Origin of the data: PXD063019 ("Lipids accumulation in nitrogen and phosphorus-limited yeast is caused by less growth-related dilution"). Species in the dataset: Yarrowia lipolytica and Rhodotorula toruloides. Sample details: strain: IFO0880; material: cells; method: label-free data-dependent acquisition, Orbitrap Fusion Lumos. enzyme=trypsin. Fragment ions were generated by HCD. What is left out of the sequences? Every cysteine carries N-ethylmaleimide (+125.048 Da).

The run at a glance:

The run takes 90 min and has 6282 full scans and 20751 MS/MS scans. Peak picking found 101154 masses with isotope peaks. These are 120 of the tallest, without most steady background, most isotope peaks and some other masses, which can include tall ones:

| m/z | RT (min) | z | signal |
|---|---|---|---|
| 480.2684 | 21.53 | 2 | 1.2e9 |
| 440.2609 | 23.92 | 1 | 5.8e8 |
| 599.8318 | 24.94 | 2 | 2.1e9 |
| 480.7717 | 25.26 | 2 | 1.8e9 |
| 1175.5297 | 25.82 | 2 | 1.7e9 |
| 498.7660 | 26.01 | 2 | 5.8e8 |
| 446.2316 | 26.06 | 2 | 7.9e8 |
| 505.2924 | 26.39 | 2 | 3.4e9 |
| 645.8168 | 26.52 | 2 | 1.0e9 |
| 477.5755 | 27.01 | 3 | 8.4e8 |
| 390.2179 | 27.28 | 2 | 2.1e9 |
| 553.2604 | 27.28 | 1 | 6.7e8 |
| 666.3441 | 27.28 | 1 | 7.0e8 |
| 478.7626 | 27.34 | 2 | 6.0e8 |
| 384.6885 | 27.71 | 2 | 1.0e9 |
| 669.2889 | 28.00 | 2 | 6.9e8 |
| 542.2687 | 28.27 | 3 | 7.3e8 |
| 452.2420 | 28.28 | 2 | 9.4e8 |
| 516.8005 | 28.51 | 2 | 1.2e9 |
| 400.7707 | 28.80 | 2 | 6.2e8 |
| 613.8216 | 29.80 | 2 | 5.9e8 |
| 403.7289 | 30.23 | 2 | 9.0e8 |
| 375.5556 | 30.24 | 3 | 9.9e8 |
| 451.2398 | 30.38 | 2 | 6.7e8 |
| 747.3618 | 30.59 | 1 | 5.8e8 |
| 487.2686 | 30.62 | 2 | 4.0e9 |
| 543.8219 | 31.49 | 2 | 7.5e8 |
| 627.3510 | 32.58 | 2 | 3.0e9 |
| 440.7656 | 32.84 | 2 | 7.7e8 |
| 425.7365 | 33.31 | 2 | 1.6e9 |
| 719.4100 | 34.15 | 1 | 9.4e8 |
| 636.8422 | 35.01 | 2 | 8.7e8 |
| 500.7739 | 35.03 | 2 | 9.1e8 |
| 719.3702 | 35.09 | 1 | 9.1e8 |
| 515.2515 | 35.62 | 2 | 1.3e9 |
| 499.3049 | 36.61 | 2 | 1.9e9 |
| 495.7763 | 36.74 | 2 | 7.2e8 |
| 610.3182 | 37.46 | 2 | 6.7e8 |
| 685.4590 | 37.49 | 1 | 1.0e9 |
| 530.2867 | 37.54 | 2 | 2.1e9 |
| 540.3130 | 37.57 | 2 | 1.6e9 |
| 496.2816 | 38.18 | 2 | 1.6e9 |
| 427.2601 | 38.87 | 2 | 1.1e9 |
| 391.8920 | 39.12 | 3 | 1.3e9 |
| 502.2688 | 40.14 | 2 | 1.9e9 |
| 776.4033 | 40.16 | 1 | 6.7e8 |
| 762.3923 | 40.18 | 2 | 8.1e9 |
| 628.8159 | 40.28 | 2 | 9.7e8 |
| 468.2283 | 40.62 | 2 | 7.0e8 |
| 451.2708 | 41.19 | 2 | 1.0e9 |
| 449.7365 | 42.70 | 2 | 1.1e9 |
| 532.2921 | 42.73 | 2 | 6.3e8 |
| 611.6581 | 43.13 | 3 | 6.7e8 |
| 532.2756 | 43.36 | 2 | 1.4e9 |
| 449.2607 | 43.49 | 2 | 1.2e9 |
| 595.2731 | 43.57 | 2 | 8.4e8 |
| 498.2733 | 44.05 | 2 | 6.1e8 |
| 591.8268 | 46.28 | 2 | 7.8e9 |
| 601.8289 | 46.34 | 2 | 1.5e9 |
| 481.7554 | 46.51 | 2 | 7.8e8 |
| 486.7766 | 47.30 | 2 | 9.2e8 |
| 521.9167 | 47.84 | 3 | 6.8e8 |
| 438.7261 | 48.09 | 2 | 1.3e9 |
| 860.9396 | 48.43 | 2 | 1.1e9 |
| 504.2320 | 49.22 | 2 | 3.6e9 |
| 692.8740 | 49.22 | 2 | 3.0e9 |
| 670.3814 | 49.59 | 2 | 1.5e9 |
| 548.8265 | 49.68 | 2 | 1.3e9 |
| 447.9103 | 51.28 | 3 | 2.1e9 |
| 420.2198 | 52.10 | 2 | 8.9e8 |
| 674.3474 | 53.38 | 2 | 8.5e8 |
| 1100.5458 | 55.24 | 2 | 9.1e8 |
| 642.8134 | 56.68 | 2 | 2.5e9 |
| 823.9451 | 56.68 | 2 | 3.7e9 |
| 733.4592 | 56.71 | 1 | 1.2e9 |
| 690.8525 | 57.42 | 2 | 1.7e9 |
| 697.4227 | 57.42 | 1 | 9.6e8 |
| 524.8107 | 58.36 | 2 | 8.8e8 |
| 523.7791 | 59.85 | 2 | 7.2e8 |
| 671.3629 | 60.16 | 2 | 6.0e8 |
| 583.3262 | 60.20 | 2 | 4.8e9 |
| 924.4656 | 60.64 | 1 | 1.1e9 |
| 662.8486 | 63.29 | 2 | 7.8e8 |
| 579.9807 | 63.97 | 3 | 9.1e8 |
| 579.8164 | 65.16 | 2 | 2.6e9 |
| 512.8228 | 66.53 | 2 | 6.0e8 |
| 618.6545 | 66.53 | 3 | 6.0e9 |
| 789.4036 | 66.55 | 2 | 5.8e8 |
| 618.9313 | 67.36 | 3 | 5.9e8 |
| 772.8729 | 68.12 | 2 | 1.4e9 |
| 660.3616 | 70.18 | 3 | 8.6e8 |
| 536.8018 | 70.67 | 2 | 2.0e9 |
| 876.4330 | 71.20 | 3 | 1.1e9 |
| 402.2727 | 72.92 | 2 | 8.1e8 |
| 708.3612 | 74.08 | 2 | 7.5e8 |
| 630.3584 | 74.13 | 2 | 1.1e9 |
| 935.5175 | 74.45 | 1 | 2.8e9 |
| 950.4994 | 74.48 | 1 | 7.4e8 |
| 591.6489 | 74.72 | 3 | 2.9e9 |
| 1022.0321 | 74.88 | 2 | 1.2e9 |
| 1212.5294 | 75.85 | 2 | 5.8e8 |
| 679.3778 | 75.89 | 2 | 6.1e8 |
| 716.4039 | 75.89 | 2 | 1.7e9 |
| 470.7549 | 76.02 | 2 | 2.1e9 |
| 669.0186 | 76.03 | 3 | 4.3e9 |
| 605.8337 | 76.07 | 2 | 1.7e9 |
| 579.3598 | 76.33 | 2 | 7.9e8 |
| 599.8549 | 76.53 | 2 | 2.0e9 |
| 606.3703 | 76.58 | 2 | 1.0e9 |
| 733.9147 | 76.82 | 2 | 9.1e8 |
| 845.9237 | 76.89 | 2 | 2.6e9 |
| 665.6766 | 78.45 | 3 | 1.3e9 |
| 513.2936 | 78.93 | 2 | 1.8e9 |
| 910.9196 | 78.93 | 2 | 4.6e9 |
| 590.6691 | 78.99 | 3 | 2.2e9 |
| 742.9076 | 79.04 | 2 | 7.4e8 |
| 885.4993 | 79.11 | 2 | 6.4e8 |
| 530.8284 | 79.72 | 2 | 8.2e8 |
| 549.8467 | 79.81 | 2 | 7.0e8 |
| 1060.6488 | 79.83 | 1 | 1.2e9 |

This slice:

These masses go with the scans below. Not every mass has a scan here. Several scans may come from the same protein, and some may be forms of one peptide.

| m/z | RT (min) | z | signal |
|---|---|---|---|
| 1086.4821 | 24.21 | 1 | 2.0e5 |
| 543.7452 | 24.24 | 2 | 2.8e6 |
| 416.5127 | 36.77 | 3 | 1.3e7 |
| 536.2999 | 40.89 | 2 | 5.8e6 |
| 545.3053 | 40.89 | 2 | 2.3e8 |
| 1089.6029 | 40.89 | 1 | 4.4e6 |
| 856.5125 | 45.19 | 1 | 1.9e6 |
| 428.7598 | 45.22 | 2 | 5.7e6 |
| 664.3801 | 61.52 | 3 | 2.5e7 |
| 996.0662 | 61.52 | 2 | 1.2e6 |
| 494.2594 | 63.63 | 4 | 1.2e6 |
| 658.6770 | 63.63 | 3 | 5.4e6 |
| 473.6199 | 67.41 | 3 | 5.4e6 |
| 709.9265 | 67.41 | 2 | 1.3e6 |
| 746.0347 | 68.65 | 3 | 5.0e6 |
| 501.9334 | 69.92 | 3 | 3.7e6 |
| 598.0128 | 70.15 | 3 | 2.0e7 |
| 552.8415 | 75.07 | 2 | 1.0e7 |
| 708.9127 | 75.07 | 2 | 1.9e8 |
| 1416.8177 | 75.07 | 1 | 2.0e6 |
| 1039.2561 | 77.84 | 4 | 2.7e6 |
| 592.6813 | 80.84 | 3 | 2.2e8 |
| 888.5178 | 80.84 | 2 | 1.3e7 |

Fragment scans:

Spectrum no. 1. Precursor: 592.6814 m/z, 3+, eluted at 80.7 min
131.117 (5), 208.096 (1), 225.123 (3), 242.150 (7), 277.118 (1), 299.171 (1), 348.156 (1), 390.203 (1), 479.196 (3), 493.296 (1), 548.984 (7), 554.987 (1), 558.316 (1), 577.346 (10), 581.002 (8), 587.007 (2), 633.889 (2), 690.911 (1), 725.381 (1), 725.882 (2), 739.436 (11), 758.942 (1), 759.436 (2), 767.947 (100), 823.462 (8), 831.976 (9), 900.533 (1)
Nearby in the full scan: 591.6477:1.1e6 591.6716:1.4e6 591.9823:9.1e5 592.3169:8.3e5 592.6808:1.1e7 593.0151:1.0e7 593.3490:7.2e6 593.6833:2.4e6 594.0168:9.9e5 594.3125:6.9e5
Matched peaks: [(900.53, "y8"), (577.35, "y10^2+"), (633.89, "y11^2+"), (690.91, "y12^2+"), (739.44, "y13^2+"), (493.30, "y13^3+"), (767.95, "y14^2+"), (831.98, "y15^2+"), (554.99, "y15^3+"), (242.15, "b2"), (299.17, "b3"), (758.94, "y14-H2O^2+"), (759.44, "y14-NH3^2+"), (823.46, "y15-NH3^2+"), (225.12, "b2-NH3"), (587.01, "parent-NH3^3+")]
Match: LQGPNLPRPLLSLMAR
Match confidence: 0.90
Alternatives: -

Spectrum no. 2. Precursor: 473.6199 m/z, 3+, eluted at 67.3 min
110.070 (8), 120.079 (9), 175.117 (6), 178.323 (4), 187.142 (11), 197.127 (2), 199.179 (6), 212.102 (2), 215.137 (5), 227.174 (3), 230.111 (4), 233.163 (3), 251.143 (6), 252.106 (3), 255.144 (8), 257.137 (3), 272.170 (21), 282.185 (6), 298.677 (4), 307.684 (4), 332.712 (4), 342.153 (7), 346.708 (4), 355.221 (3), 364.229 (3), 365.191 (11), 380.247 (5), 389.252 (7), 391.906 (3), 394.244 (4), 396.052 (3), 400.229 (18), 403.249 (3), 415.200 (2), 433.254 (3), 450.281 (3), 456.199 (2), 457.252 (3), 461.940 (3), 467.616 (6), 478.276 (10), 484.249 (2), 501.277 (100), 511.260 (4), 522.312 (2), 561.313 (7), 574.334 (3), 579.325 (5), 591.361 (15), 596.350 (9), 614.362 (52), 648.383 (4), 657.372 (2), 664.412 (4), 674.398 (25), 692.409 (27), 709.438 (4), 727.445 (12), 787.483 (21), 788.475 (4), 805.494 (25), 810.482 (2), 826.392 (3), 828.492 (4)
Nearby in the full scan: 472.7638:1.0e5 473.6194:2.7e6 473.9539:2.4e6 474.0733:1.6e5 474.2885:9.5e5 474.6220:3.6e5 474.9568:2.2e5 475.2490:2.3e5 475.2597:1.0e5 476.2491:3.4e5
Matched peaks: [(175.12, "y1"), (272.17, "y2"), (400.23, "y3"), (501.28, "y4"), (251.14, "y4^2+"), (614.36, "y5"), (307.68, "y5^2+"), (727.45, "y6"), (364.23, "y6^2+"), (828.49, "y7"), (365.19, "b3"), (478.28, "b4"), (591.36, "b5"), (692.41, "b6"), (346.71, "b6^2+"), (805.49, "b7"), (403.25, "b7^2+"), (255.14, "y2-NH3"), (484.25, "y4-NH3"), (596.35, "y5-H2O"), (298.68, "y5-H2O^2+"), (709.44, "y6-H2O"), (355.22, "y6-H2O^2+"), (810.48, "y7-H2O"), (574.33, "b5-NH3"), (674.40, "b6-H2O"), (787.48, "b7-H2O"), (394.24, "b7-H2O^2+"), (450.28, "a4"), (664.41, "a6"), (467.62, "parent-H2O^3+"), (187.14, "int(LT-CO)"), (197.13, "int(LT-H2O)"), (199.18, "int(LL-CO)"), (212.10, "int(TQ-H2O)"), (215.14, "int(LT)"), (227.17, "int(LL)"), (230.11, "int(TQ)"), (252.11, "int(NH)"), (110.07, "imm(H)")]
Match: LNHLLTLLTQPR
Match confidence: 0.99
Alternatives: -

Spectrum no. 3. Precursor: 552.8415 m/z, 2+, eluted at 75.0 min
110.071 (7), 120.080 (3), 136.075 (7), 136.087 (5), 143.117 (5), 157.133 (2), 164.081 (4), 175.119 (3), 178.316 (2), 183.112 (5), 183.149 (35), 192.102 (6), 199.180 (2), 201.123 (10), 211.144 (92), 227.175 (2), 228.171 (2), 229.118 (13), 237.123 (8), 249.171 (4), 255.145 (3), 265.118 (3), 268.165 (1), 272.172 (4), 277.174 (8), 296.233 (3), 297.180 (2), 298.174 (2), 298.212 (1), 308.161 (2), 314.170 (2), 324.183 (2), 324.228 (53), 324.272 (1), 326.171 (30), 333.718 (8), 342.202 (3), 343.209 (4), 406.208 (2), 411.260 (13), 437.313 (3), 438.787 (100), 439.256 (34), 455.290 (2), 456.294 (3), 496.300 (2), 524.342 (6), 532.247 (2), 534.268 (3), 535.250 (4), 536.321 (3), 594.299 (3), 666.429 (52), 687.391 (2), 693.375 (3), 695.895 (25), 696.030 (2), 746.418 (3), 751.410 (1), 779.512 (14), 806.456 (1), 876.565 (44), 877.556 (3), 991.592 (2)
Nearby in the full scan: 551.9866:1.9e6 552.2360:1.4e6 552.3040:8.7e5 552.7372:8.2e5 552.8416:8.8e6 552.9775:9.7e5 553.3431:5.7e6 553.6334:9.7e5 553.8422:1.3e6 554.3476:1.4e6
Matched peaks: [(175.12, "y1"), (272.17, "y2"), (343.21, "y3"), (456.29, "y4"), (277.17, "y5^2+"), (666.43, "y6"), (333.72, "y6^2+"), (779.51, "y7"), (876.57, "y8"), (438.79, "y8^2+"), (991.59, "y9"), (496.30, "y9^2+"), (229.12, "b2"), (326.17, "b3"), (439.26, "b4"), (255.15, "y2-NH3"), (536.32, "y5-NH3"), (308.16, "b3-H2O"), (201.12, "a2"), (298.17, "a3"), (411.26, "a4"), (183.15, "int(PL-CO)"), (199.18, "int(LI-CO)"), (211.14, "int(PL)"), (227.18, "int(LI)"), (324.23, "int(PLI)"), (437.31, "int(LIPL)")]
Match: LDPLIPLAPR
Match confidence: 0.99
Alternatives: -

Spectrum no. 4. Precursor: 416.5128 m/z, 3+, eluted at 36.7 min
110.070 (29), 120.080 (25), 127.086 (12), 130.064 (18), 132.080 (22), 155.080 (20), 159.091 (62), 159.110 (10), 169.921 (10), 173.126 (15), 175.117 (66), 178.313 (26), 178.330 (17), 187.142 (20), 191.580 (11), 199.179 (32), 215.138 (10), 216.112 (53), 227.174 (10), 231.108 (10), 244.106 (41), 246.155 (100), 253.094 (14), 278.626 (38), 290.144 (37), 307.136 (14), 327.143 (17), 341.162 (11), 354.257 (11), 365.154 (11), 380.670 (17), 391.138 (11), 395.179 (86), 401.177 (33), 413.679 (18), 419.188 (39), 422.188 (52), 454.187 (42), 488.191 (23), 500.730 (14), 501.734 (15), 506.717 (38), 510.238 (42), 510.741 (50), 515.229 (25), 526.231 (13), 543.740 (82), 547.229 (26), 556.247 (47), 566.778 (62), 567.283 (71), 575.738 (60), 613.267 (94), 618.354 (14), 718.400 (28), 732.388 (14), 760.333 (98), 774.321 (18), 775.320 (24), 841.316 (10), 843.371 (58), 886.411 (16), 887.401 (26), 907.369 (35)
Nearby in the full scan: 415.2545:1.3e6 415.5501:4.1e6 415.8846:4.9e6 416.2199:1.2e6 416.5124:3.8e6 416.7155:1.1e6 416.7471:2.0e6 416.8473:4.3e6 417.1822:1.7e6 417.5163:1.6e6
Matched peaks: [(175.12, "y1"), (290.14, "y2"), (419.19, "y3"), (556.25, "y4"), (278.63, "y4^2+"), (613.27, "y5"), (307.14, "y5^2+"), (760.33, "y6"), (380.67, "y6^2+"), (907.37, "y7"), (454.19, "y7^2+"), (547.23, "y8^2+"), (365.15, "y8^3+"), (575.74, "y9^2+"), (155.08, "b2"), (341.16, "b3"), (488.19, "b4"), (401.18, "y3-H2O"), (843.37, "y7-CH4SO"), (422.19, "y7-CH4SO^2+"), (515.23, "y8-CH4SO^2+"), (543.74, "y9-CH4SO^2+"), (127.09, "a2"), (395.18, "parent-CH4SO^3+"), (216.11, "int(GW-CO)"), (244.11, "int(GW)"), (391.14, "int(GWM(ox))"), (110.07, "imm(H)"), (120.08, "imm(F)"), (159.09, "imm(W)")]
Match: PGWM(ox)FGHEDR
Match confidence: 0.98
Alternatives: -

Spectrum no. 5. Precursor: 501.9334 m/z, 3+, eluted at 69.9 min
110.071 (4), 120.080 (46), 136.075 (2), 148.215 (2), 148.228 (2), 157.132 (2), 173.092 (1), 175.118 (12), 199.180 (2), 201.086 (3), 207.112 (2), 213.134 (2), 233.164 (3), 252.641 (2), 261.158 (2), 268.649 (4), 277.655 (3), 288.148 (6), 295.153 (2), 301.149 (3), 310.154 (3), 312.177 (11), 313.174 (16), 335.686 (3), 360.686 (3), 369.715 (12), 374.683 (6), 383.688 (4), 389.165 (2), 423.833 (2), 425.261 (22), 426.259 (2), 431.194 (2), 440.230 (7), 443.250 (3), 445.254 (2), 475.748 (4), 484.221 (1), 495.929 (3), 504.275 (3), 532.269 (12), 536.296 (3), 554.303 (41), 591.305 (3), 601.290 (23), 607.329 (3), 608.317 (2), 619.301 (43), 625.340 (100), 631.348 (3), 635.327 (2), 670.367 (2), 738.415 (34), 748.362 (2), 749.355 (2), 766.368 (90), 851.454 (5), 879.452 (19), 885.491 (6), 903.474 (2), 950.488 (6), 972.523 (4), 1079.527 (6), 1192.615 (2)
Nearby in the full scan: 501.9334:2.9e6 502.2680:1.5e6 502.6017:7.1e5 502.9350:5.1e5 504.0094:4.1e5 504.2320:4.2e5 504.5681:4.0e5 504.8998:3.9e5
Matched peaks: [(175.12, "y1"), (312.18, "y2"), (425.26, "y3"), (213.13, "y3^2+"), (554.30, "y4"), (277.66, "y4^2+"), (625.34, "y5"), (313.17, "y5^2+"), (369.72, "y6^2+"), (885.49, "y7"), (443.25, "y7^2+"), (972.52, "y8"), (288.15, "b2"), (532.27, "b4"), (619.30, "b5"), (310.15, "b5^2+"), (766.37, "b6"), (383.69, "b6^2+"), (879.45, "b7"), (440.23, "b7^2+"), (950.49, "b8"), (475.75, "b8^2+"), (1079.53, "b9"), (1192.62, "b10"), (295.15, "y2-NH3"), (536.30, "y4-H2O"), (268.65, "y4-H2O^2+"), (607.33, "y5-H2O"), (608.32, "y5-NH3"), (601.29, "b5-H2O"), (301.15, "b5-H2O^2+"), (748.36, "b6-H2O"), (374.68, "b6-H2O^2+"), (504.28, "a4"), (591.31, "a5"), (851.45, "a7"), (495.93, "parent-H2O^3+"), (173.09, "int(AE-CO)"), (201.09, "int(AE)"), (233.16, "int(FL-CO)"), (261.16, "int(FL)"), (110.07, "imm(H)"), (120.08, "imm(F)")]
Match: RMPFSFLAELHR
Match confidence: 0.99
Alternatives: -

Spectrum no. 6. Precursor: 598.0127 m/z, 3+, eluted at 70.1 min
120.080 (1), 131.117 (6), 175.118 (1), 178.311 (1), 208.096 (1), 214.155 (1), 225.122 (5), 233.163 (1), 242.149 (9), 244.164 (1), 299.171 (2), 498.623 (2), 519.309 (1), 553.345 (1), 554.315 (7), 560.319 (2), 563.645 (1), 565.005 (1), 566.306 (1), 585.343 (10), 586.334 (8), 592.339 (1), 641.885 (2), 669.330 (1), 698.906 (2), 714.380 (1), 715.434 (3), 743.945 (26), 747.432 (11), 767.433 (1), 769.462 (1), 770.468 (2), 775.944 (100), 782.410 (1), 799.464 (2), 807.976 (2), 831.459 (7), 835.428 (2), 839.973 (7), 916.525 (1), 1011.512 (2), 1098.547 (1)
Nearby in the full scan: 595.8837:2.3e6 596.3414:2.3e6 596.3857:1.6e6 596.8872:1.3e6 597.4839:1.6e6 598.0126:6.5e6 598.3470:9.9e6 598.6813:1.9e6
Compared with scan 1, this peptide measures about 15.99 Da heavier. Recurring here: that scan's b2 and b3. Moved by the same mass, divided by the ion's charge: that scan's y8 to 916.53, y10^2+ to 585.34, y11^2+ to 641.89, y12^2+ to 698.91, y13^2+ to 747.43.
Matched peaks: [(175.12, "y1"), (916.53, "y8"), (585.34, "y10^2+"), (641.89, "y11^2+"), (698.91, "y12^2+"), (747.43, "y13^2+"), (498.62, "y13^3+"), (775.94, "y14^2+"), (839.97, "y15^2+"), (560.32, "y15^3+"), (242.15, "b2"), (299.17, "b3"), (553.35, "y10-CH4SO^2+"), (715.43, "y13-CH4SO^2+"), (743.95, "y14-CH4SO^2+"), (767.43, "y14-NH3^2+"), (807.98, "y15-CH4SO^2+"), (831.46, "y15-NH3^2+"), (225.12, "b2-NH3"), (214.16, "a2"), (592.34, "parent-NH3^3+")]
Match: LQGPNLPRPLLSLM(ox)AR
Match confidence: 0.99
Alternatives: -

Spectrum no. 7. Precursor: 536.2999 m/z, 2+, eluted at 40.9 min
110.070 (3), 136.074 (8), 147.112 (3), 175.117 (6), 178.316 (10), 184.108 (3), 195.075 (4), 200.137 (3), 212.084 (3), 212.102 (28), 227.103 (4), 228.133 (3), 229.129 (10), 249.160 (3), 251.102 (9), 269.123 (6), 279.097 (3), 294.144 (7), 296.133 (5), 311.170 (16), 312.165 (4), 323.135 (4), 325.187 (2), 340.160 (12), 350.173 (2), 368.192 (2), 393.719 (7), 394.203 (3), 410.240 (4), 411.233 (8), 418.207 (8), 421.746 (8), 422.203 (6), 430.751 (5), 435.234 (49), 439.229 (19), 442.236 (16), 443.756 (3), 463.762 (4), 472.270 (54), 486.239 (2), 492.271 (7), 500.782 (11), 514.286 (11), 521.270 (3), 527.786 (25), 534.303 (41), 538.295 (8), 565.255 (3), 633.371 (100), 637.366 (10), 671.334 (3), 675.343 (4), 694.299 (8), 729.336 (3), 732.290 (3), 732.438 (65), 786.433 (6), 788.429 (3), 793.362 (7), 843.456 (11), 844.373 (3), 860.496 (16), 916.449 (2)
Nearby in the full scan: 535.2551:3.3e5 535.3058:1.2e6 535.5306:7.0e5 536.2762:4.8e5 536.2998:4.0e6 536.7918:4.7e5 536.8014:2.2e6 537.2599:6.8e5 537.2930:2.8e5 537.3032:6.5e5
Matched peaks: [(175.12, "y1"), (435.23, "y3"), (534.30, "y4"), (633.37, "y5"), (732.44, "y6"), (860.50, "y7"), (430.75, "y7^2+"), (472.27, "y8^2+"), (500.78, "y9^2+"), (212.10, "b3"), (340.16, "b4"), (439.23, "b5"), (538.30, "b6"), (637.37, "b7"), (418.21, "y3-NH3"), (463.76, "y8-NH3^2+"), (492.27, "y9-NH3^2+"), (323.14, "b4-NH3"), (422.20, "b5-NH3"), (521.27, "b6-NH3"), (184.11, "a3"), (312.17, "a4"), (411.23, "a5"), (527.79, "parent-NH3^2+"), (200.14, "int(QV-CO)"), (228.13, "int(QV)"), (269.12, "int(GT(-h2o)Q)"), (311.17, "int(T(-h2o)QV)"), (368.19, "int(GT(-h2o)QV)"), (410.24, "int(T(-h2o)QVV)"), (136.07, "imm(Y)")]
Match: AGT(-h2o)QVVVPYR
Match confidence: 0.90
Alternatives: -

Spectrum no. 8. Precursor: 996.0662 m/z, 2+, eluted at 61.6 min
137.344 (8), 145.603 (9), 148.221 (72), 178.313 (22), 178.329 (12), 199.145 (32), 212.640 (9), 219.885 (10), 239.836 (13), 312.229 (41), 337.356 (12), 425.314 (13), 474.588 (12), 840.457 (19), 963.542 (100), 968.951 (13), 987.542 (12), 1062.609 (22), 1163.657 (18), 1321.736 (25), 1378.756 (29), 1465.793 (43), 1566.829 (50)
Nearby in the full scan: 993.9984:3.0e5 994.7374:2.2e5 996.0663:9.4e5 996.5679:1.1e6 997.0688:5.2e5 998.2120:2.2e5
Matched peaks: [(963.54, "y8"), (1062.61, "y9"), (1163.66, "y10"), (1321.74, "y12"), (1378.76, "y13"), (1465.79, "y14"), (1566.83, "y15"), (840.46, "y16^2+"), (199.15, "b2"), (312.23, "b3"), (425.31, "b4")]
Match: VVLITSGGTTVPLEHNVVR
Match confidence: 0.99
Alternatives: -

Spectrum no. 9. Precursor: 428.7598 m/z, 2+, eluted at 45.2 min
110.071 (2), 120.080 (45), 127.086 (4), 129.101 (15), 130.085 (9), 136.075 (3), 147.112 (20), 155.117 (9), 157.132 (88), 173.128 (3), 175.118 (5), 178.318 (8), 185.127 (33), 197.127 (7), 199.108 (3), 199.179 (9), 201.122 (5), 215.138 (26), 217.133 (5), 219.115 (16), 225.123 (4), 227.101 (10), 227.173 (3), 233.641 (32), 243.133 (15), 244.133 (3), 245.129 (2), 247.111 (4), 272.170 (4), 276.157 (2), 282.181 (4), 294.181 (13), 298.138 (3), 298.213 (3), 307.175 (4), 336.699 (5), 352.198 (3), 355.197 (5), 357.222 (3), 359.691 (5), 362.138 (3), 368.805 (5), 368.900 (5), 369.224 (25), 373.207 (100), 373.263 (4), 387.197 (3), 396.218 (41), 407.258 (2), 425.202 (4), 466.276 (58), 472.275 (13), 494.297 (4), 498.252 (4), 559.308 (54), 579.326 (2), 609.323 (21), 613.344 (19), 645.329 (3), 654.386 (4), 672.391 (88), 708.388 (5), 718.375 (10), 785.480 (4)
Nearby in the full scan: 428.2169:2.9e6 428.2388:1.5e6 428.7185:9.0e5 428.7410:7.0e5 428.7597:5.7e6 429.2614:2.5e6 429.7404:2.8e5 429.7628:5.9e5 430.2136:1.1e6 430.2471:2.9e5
Matched peaks: [(147.11, "y1"), (276.16, "y2"), (373.21, "y3"), (472.28, "y4"), (559.31, "y5"), (672.39, "y6"), (336.70, "y6^2+"), (785.48, "y7"), (185.13, "b2"), (298.21, "b3"), (129.10, "y1-H2O"), (130.09, "y1-NH3"), (355.20, "y3-H2O"), (654.39, "y6-H2O"), (157.13, "a2"), (173.13, "int(IS-CO)"), (197.13, "int(VP)"), (199.11, "int(PE-CO)"), (199.18, "int(LI-CO)"), (201.12, "int(IS)"), (227.10, "int(PE)"), (227.17, "int(LI)")]
Match: ALISVPEK
Match confidence: 0.99
Alternatives: -

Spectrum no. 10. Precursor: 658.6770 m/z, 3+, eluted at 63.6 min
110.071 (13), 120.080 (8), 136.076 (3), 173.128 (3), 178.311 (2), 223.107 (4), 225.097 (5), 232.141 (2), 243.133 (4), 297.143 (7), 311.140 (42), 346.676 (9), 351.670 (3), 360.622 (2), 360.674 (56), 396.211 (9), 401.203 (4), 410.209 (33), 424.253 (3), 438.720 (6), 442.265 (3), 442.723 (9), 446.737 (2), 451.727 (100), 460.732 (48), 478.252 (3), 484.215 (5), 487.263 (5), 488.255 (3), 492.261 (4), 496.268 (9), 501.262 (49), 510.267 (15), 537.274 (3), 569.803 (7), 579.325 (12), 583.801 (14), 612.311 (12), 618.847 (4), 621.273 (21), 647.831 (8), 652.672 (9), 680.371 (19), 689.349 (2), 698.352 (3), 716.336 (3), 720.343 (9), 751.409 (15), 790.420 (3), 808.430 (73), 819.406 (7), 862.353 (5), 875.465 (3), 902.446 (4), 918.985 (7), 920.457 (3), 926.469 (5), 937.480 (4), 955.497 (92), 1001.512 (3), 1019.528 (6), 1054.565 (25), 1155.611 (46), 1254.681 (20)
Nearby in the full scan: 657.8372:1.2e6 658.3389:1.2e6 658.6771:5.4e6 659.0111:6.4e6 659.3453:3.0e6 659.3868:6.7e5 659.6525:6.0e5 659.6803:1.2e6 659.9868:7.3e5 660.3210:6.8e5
Matched peaks: [(232.14, "y2"), (579.33, "y5"), (680.37, "y6"), (751.41, "y7"), (808.43, "y8"), (955.50, "y9"), (478.25, "y9^2+"), (1054.57, "y10"), (1155.61, "y11"), (1254.68, "y12"), (875.47, "y17^2+"), (918.99, "y18^2+"), (225.10, "b2"), (484.22, "b5"), (621.27, "b6"), (311.14, "b6^2+"), (720.34, "b7"), (360.67, "b7^2+"), (819.41, "b8"), (410.21, "b8^2+"), (920.46, "b9"), (460.73, "b9^2+"), (1019.53, "b10"), (510.27, "b10^2+"), (583.80, "b11^2+"), (612.31, "b12^2+"), (647.83, "b13^2+"), (698.35, "b14^2+"), (790.42, "y8-H2O"), (937.48, "y9-H2O"), (569.80, "y11-NH3^2+"), (351.67, "b7-H2O^2+"), (401.20, "b8-H2O^2+"), (902.45, "b9-H2O"), (451.73, "b9-H2O^2+"), (1001.51, "b10-H2O"), (501.26, "b10-H2O^2+"), (689.35, "b14-H2O^2+"), (652.67, "parent-H2O^3+"), (110.07, "imm(H)"), (120.08, "imm(F)")]
Match: HSTTGHVVTVFGATSFLGR
Match confidence: 0.99
Alternatives: -

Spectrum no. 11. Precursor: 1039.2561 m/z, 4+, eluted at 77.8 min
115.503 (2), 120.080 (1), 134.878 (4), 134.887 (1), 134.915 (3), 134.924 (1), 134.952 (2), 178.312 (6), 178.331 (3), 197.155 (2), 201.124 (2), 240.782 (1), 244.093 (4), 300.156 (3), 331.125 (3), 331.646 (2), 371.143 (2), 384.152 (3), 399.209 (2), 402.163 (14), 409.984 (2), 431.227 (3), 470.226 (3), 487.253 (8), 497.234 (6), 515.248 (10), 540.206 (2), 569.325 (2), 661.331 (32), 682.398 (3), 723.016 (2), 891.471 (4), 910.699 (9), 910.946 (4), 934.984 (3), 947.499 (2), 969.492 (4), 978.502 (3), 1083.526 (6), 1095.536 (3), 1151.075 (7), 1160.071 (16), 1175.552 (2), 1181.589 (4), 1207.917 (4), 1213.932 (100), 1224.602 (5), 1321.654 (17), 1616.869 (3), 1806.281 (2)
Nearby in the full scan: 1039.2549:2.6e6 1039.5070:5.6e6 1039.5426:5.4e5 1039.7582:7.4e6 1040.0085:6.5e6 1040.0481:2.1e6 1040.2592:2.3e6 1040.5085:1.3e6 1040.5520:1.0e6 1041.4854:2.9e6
Matched peaks: [(399.21, "y3"), (682.40, "y6"), (1224.60, "y11"), (1321.65, "y12"), (661.33, "y12^2+"), (1083.53, "y20^2+"), (1181.59, "y33^3+"), (1213.93, "y34^3+"), (402.16, "b4"), (515.25, "b5"), (384.15, "b4-H2O"), (497.23, "b5-H2O"), (487.25, "a5"), (201.12, "int(SI)"), (244.09, "int(QD)"), (331.13, "int(SQD)"), (120.08, "imm(F)")]
Match: ASQDLPPFSSPSYRPSIASPPLSSFSEPPNSEDLGLSHR
Match confidence: 0.60
Alternatives: -

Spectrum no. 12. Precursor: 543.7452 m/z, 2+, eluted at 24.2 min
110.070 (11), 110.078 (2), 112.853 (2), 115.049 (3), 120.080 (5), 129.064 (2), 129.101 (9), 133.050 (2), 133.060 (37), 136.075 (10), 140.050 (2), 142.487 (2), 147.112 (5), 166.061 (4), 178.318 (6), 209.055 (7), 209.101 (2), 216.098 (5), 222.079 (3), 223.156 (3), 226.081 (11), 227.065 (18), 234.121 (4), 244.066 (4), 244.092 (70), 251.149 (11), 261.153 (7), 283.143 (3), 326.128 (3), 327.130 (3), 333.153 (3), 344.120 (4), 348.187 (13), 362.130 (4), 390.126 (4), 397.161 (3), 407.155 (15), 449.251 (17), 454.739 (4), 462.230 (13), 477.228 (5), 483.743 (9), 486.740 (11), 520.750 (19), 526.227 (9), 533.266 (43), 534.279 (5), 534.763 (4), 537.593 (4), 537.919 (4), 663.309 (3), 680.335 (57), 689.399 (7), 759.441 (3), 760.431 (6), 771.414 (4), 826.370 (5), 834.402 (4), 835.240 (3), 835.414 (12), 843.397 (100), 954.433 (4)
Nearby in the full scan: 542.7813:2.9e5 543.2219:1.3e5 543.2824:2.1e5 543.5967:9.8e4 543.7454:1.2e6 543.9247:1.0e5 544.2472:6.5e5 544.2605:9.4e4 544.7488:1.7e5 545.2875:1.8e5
Matched peaks: [(147.11, "y1"), (261.15, "y2"), (348.19, "y3"), (462.23, "y4"), (533.27, "y5"), (680.34, "y6"), (843.40, "y7"), (244.09, "b2"), (407.16, "b3"), (129.10, "y1-H2O"), (663.31, "y6-NH3"), (826.37, "y7-NH3"), (954.43, "y8-NH3"), (477.23, "y8-H2O^2+"), (226.08, "b2-H2O"), (227.07, "b2-NH3"), (390.13, "b3-NH3"), (216.10, "a2"), (333.15, "int(FAN)"), (120.08, "imm(F)"), (136.08, "imm(Y)")]
Match: DQYFANSNK
Match confidence: 0.99
Alternatives: -

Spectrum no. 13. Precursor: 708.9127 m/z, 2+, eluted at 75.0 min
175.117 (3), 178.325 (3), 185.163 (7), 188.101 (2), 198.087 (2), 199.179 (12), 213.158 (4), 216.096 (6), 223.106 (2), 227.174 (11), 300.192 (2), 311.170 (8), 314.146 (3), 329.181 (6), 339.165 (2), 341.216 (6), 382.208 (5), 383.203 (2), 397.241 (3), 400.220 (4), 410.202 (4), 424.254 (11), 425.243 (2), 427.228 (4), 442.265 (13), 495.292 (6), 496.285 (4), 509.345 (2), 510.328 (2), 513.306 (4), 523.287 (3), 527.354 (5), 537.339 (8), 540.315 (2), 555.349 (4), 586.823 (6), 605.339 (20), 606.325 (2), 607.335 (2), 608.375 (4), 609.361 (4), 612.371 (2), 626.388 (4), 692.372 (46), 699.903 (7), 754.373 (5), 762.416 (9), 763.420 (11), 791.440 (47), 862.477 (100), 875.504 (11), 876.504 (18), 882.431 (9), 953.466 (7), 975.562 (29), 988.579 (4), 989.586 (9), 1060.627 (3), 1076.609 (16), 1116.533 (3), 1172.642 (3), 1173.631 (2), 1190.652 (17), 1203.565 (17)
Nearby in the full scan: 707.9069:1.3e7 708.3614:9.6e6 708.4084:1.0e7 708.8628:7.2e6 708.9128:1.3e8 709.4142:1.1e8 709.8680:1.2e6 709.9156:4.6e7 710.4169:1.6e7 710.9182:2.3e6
Matched peaks: [(175.12, "y1"), (605.34, "y5"), (692.37, "y6"), (791.44, "y7"), (862.48, "y8"), (975.56, "y9"), (1076.61, "y10"), (1190.65, "y11"), (227.17, "b2"), (341.22, "b3"), (442.27, "b4"), (555.35, "b5"), (626.39, "b6"), (1172.64, "y11-H2O"), (1173.63, "y11-NH3"), (586.82, "y11-H2O^2+"), (424.25, "b4-H2O"), (425.24, "b4-NH3"), (537.34, "b5-H2O"), (608.38, "b6-H2O"), (609.36, "b6-NH3"), (199.18, "a2"), (527.35, "a5"), (699.90, "parent-H2O^2+"), (188.10, "int(NT-CO)"), (198.09, "int(NT-H2O)"), (216.10, "int(NT)"), (311.17, "int(LNT-H2O)"), (329.18, "int(LNT)"), (400.22, "int(NTLA)")]
Match: LLNTLAVSPSVFR
Match confidence: 0.99
Alternatives: -
Probably co-isolated: LGANAILGVSMAVAK, 2+, precursor 707.91. Ions: b5 427.23, b6 540.32, y6 606.33, y8 762.42, y9 875.50, y10 988.58

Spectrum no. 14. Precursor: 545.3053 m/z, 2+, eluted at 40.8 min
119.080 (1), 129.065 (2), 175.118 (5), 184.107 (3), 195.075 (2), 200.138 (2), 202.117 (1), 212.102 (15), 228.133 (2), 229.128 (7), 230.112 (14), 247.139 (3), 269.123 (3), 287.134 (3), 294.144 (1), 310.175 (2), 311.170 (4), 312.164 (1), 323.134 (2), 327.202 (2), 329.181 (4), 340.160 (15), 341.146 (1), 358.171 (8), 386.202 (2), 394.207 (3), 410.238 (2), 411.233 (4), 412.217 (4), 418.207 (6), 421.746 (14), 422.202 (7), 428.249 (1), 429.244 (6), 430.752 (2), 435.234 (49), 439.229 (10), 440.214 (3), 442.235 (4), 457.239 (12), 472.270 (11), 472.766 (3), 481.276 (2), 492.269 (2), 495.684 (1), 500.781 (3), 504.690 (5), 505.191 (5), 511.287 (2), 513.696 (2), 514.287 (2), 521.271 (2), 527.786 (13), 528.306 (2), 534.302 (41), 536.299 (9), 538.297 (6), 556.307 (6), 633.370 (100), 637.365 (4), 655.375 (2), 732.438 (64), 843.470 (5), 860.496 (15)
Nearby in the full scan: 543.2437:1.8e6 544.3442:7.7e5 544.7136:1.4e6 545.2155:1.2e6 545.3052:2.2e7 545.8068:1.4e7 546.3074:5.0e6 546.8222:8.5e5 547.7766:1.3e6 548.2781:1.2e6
Compared with scan 7, this peptide measures about 18.01 Da heavier. Recurring here: scan 7's y1, y3, y4, y5, y6, y7 and y7^2+. Moved by the same mass: scan 7's b3 to 230.11, b4 to 358.17, b5 to 457.24, b6 to 556.31, b7 to 655.38.
Matched peaks: [(175.12, "y1"), (435.23, "y3"), (534.30, "y4"), (633.37, "y5"), (732.44, "y6"), (860.50, "y7"), (430.75, "y7^2+"), (481.28, "y8^2+"), (129.07, "b2"), (230.11, "b3"), (358.17, "b4"), (457.24, "b5"), (556.31, "b6"), (655.38, "b7"), (418.21, "y3-NH3"), (843.47, "y7-NH3"), (472.27, "y8-H2O^2+"), (472.77, "y8-NH3^2+"), (500.78, "y9-H2O^2+"), (212.10, "b3-H2O"), (340.16, "b4-H2O"), (341.15, "b4-NH3"), (439.23, "b5-H2O"), (440.21, "b5-NH3"), (538.30, "b6-H2O"), (637.37, "b7-H2O"), (202.12, "a3"), (429.24, "a5"), (536.30, "parent-H2O^2+"), (200.14, "int(QV-CO)"), (228.13, "int(QV)"), (269.12, "int(GTQ-H2O)"), (287.13, "int(GTQ)"), (311.17, "int(TQV-H2O)"), (327.20, "int(QVV)"), (329.18, "int(TQV)"), (386.20, "int(GTQV)"), (428.25, "int(TQVV)")]
Match: AGTQVVVPYR
Match confidence: 0.99
Alternatives: -

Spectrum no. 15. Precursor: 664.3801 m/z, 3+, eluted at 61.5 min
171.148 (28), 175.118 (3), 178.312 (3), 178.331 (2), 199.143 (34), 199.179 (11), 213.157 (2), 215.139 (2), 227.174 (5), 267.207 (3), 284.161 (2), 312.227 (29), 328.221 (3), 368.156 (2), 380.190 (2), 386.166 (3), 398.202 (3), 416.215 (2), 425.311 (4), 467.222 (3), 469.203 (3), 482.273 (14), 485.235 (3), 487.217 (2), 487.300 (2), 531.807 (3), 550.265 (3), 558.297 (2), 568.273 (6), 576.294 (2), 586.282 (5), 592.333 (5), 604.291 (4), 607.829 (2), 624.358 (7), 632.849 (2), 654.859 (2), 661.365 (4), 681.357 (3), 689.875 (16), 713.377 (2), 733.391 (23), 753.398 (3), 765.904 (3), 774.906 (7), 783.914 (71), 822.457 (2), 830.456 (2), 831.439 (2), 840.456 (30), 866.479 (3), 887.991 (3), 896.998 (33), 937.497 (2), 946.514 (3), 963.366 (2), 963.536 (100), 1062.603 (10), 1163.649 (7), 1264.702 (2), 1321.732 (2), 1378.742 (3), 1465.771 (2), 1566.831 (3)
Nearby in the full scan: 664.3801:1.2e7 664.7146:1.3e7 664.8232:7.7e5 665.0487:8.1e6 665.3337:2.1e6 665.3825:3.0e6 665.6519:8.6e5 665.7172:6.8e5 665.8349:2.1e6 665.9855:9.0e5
Same neutral mass as scan 8, in a different charge state and at about the same time. Shared peaks include scan 8's y8, y9, y10, y12, y13, y14, y15 and y16^2+.
Matched peaks: [(175.12, "y1"), (487.30, "y4"), (624.36, "y5"), (753.40, "y6"), (866.48, "y7"), (963.54, "y8"), (482.27, "y8^2+"), (1062.60, "y9"), (531.81, "y9^2+"), (1163.65, "y10"), (1264.70, "y11"), (632.85, "y11^2+"), (1321.73, "y12"), (661.37, "y12^2+"), (1378.74, "y13"), (689.88, "y13^2+"), (1465.77, "y14"), (733.39, "y14^2+"), (1566.83, "y15"), (783.91, "y15^2+"), (840.46, "y16^2+"), (897.00, "y17^2+"), (199.14, "b2"), (312.23, "b3"), (425.31, "b4"), (946.51, "y8-NH3"), (681.36, "y13-NH3^2+"), (774.91, "y15-H2O^2+"), (831.44, "y16-H2O^2+"), (887.99, "y17-H2O^2+"), (171.15, "a2"), (199.18, "int(LI-CO)"), (215.14, "int(IT)"), (227.17, "int(LI)"), (328.22, "int(LIT)"), (380.19, "int(LEH)")]
Match: VVLITSGGTTVPLEHNVVR
Match confidence: 0.99
Alternatives: -

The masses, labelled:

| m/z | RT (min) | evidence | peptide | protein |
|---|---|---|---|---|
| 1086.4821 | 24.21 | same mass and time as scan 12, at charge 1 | DQYFANSNK | FGENESH: predicted gene_12.71 protein (A0A0K3CNK4) |
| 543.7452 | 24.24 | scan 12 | DQYFANSNK | FGENESH: predicted gene_12.71 protein (A0A0K3CNK4) |
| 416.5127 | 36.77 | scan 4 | PGWM(ox)FGHEDR | RHTO0S07e03070g1_1 (A0A061B724) |
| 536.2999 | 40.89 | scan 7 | AGT(-h2o)QVVVPYR | RHTO0S07e03070g1_1 (A0A061B724) |
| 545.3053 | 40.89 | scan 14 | AGTQVVVPYR | RHTO0S07e03070g1_1 (A0A061B724) |
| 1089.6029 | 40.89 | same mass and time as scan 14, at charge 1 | AGTQVVVPYR | RHTO0S07e03070g1_1 (A0A061B724) |
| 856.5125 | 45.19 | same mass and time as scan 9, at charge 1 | ALISVPEK | FGENESH: predicted gene_12.71 protein (A0A0K3CNK4) |
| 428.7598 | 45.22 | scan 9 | ALISVPEK | FGENESH: predicted gene_12.71 protein (A0A0K3CNK4) |
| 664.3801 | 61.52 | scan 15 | VVLITSGGTTVPLEHNVVR | RHTO0S03e10176g1_1 (A0A061ALQ5) |
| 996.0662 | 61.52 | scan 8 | VVLITSGGTTVPLEHNVVR | RHTO0S03e10176g1_1 (A0A061ALQ5) |
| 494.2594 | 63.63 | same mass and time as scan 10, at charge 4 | HSTTGHVVTVFGATSFLGR | RHTO0S07e03070g1_1 (A0A061B724) |
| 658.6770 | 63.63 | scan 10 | HSTTGHVVTVFGATSFLGR | RHTO0S07e03070g1_1 (A0A061B724) |
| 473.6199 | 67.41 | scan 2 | LNHLLTLLTQPR | BY PROTMAP: gi|472586348|gb|EMS23876.1| Dynamitin subunit 2 [Rhodosporidium toruloides NP11] gi|647397564|emb|CDR40685.1| RHTO0S05e06238g1_1 [Rhodosporidium toruloides] (A0A0K3CM90) |
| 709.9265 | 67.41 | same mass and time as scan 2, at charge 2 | LNHLLTLLTQPR | BY PROTMAP: gi|472586348|gb|EMS23876.1| Dynamitin subunit 2 [Rhodosporidium toruloides NP11] gi|647397564|emb|CDR40685.1| RHTO0S05e06238g1_1 [Rhodosporidium toruloides] (A0A0K3CM90) |
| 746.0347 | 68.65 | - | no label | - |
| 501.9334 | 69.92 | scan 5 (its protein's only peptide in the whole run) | RMPFSFLAELHR | Synaptobrevin homolog YKT6 (A0A061ALR9) (rests on one peptide) |
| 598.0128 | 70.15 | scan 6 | LQGPNLPRPLLSLM(ox)AR | RHTO0S07e03070g1_1 (A0A061B724) |
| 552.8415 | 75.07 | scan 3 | LDPLIPLAPR | BY PROTMAP: gi|472586348|gb|EMS23876.1| Dynamitin subunit 2 [Rhodosporidium toruloides NP11] gi|647397564|emb|CDR40685.1| RHTO0S05e06238g1_1 [Rhodosporidium toruloides] (A0A0K3CM90) |
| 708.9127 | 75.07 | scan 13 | LLNTLAVSPSVFR | RHTO0S07e03070g1_1 (A0A061B724) |
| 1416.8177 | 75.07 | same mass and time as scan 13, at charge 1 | LLNTLAVSPSVFR | RHTO0S07e03070g1_1 (A0A061B724) |
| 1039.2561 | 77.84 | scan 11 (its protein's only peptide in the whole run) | ASQDLPPFSSPSYRPSIASPPLSSFSEPPNSEDLGLSHR (uncertain) | Proteophosphoglycan ppg4 (A0A2T0A9N4), if the peptide is right (rests on one peptide) |
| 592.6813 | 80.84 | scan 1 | LQGPNLPRPLLSLMAR | RHTO0S07e03070g1_1 (A0A061B724) |
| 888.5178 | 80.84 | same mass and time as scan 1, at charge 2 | LQGPNLPRPLLSLMAR | RHTO0S07e03070g1_1 (A0A061B724) |

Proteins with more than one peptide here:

- Scans 1, 4, 6, 7, 10, 13 and 14: 5 peptides of RHTO0S07e03070g1_1 (FGENESH: predicted gene_7.72, A0A061B724). These scans cover residues 50-68, 77-86, 204-226 and 285-300 of its 379 residues.
- Scans 2 and 3: 2 peptides of BY PROTMAP: gi|472586348|gb|EMS23876.1| Dynamitin subunit 2 [Rhodosporidium toruloides NP11] gi|647397564|emb|CDR40685.1| RHTO0S05e06238g1_1 [Rhodosporidium toruloides] (FGENESH: predicted gene_12.114, A0A0K3CM90). These scans cover residues 304-315 and 402-411 of its 490 residues.
- Scans 9 and 12: 2 peptides of FGENESH: predicted gene_12.71 protein (FGENESH: predicted gene_12.71, A0A0K3CNK4). These scans cover residues 92-100 and 232-239 of its 594 residues.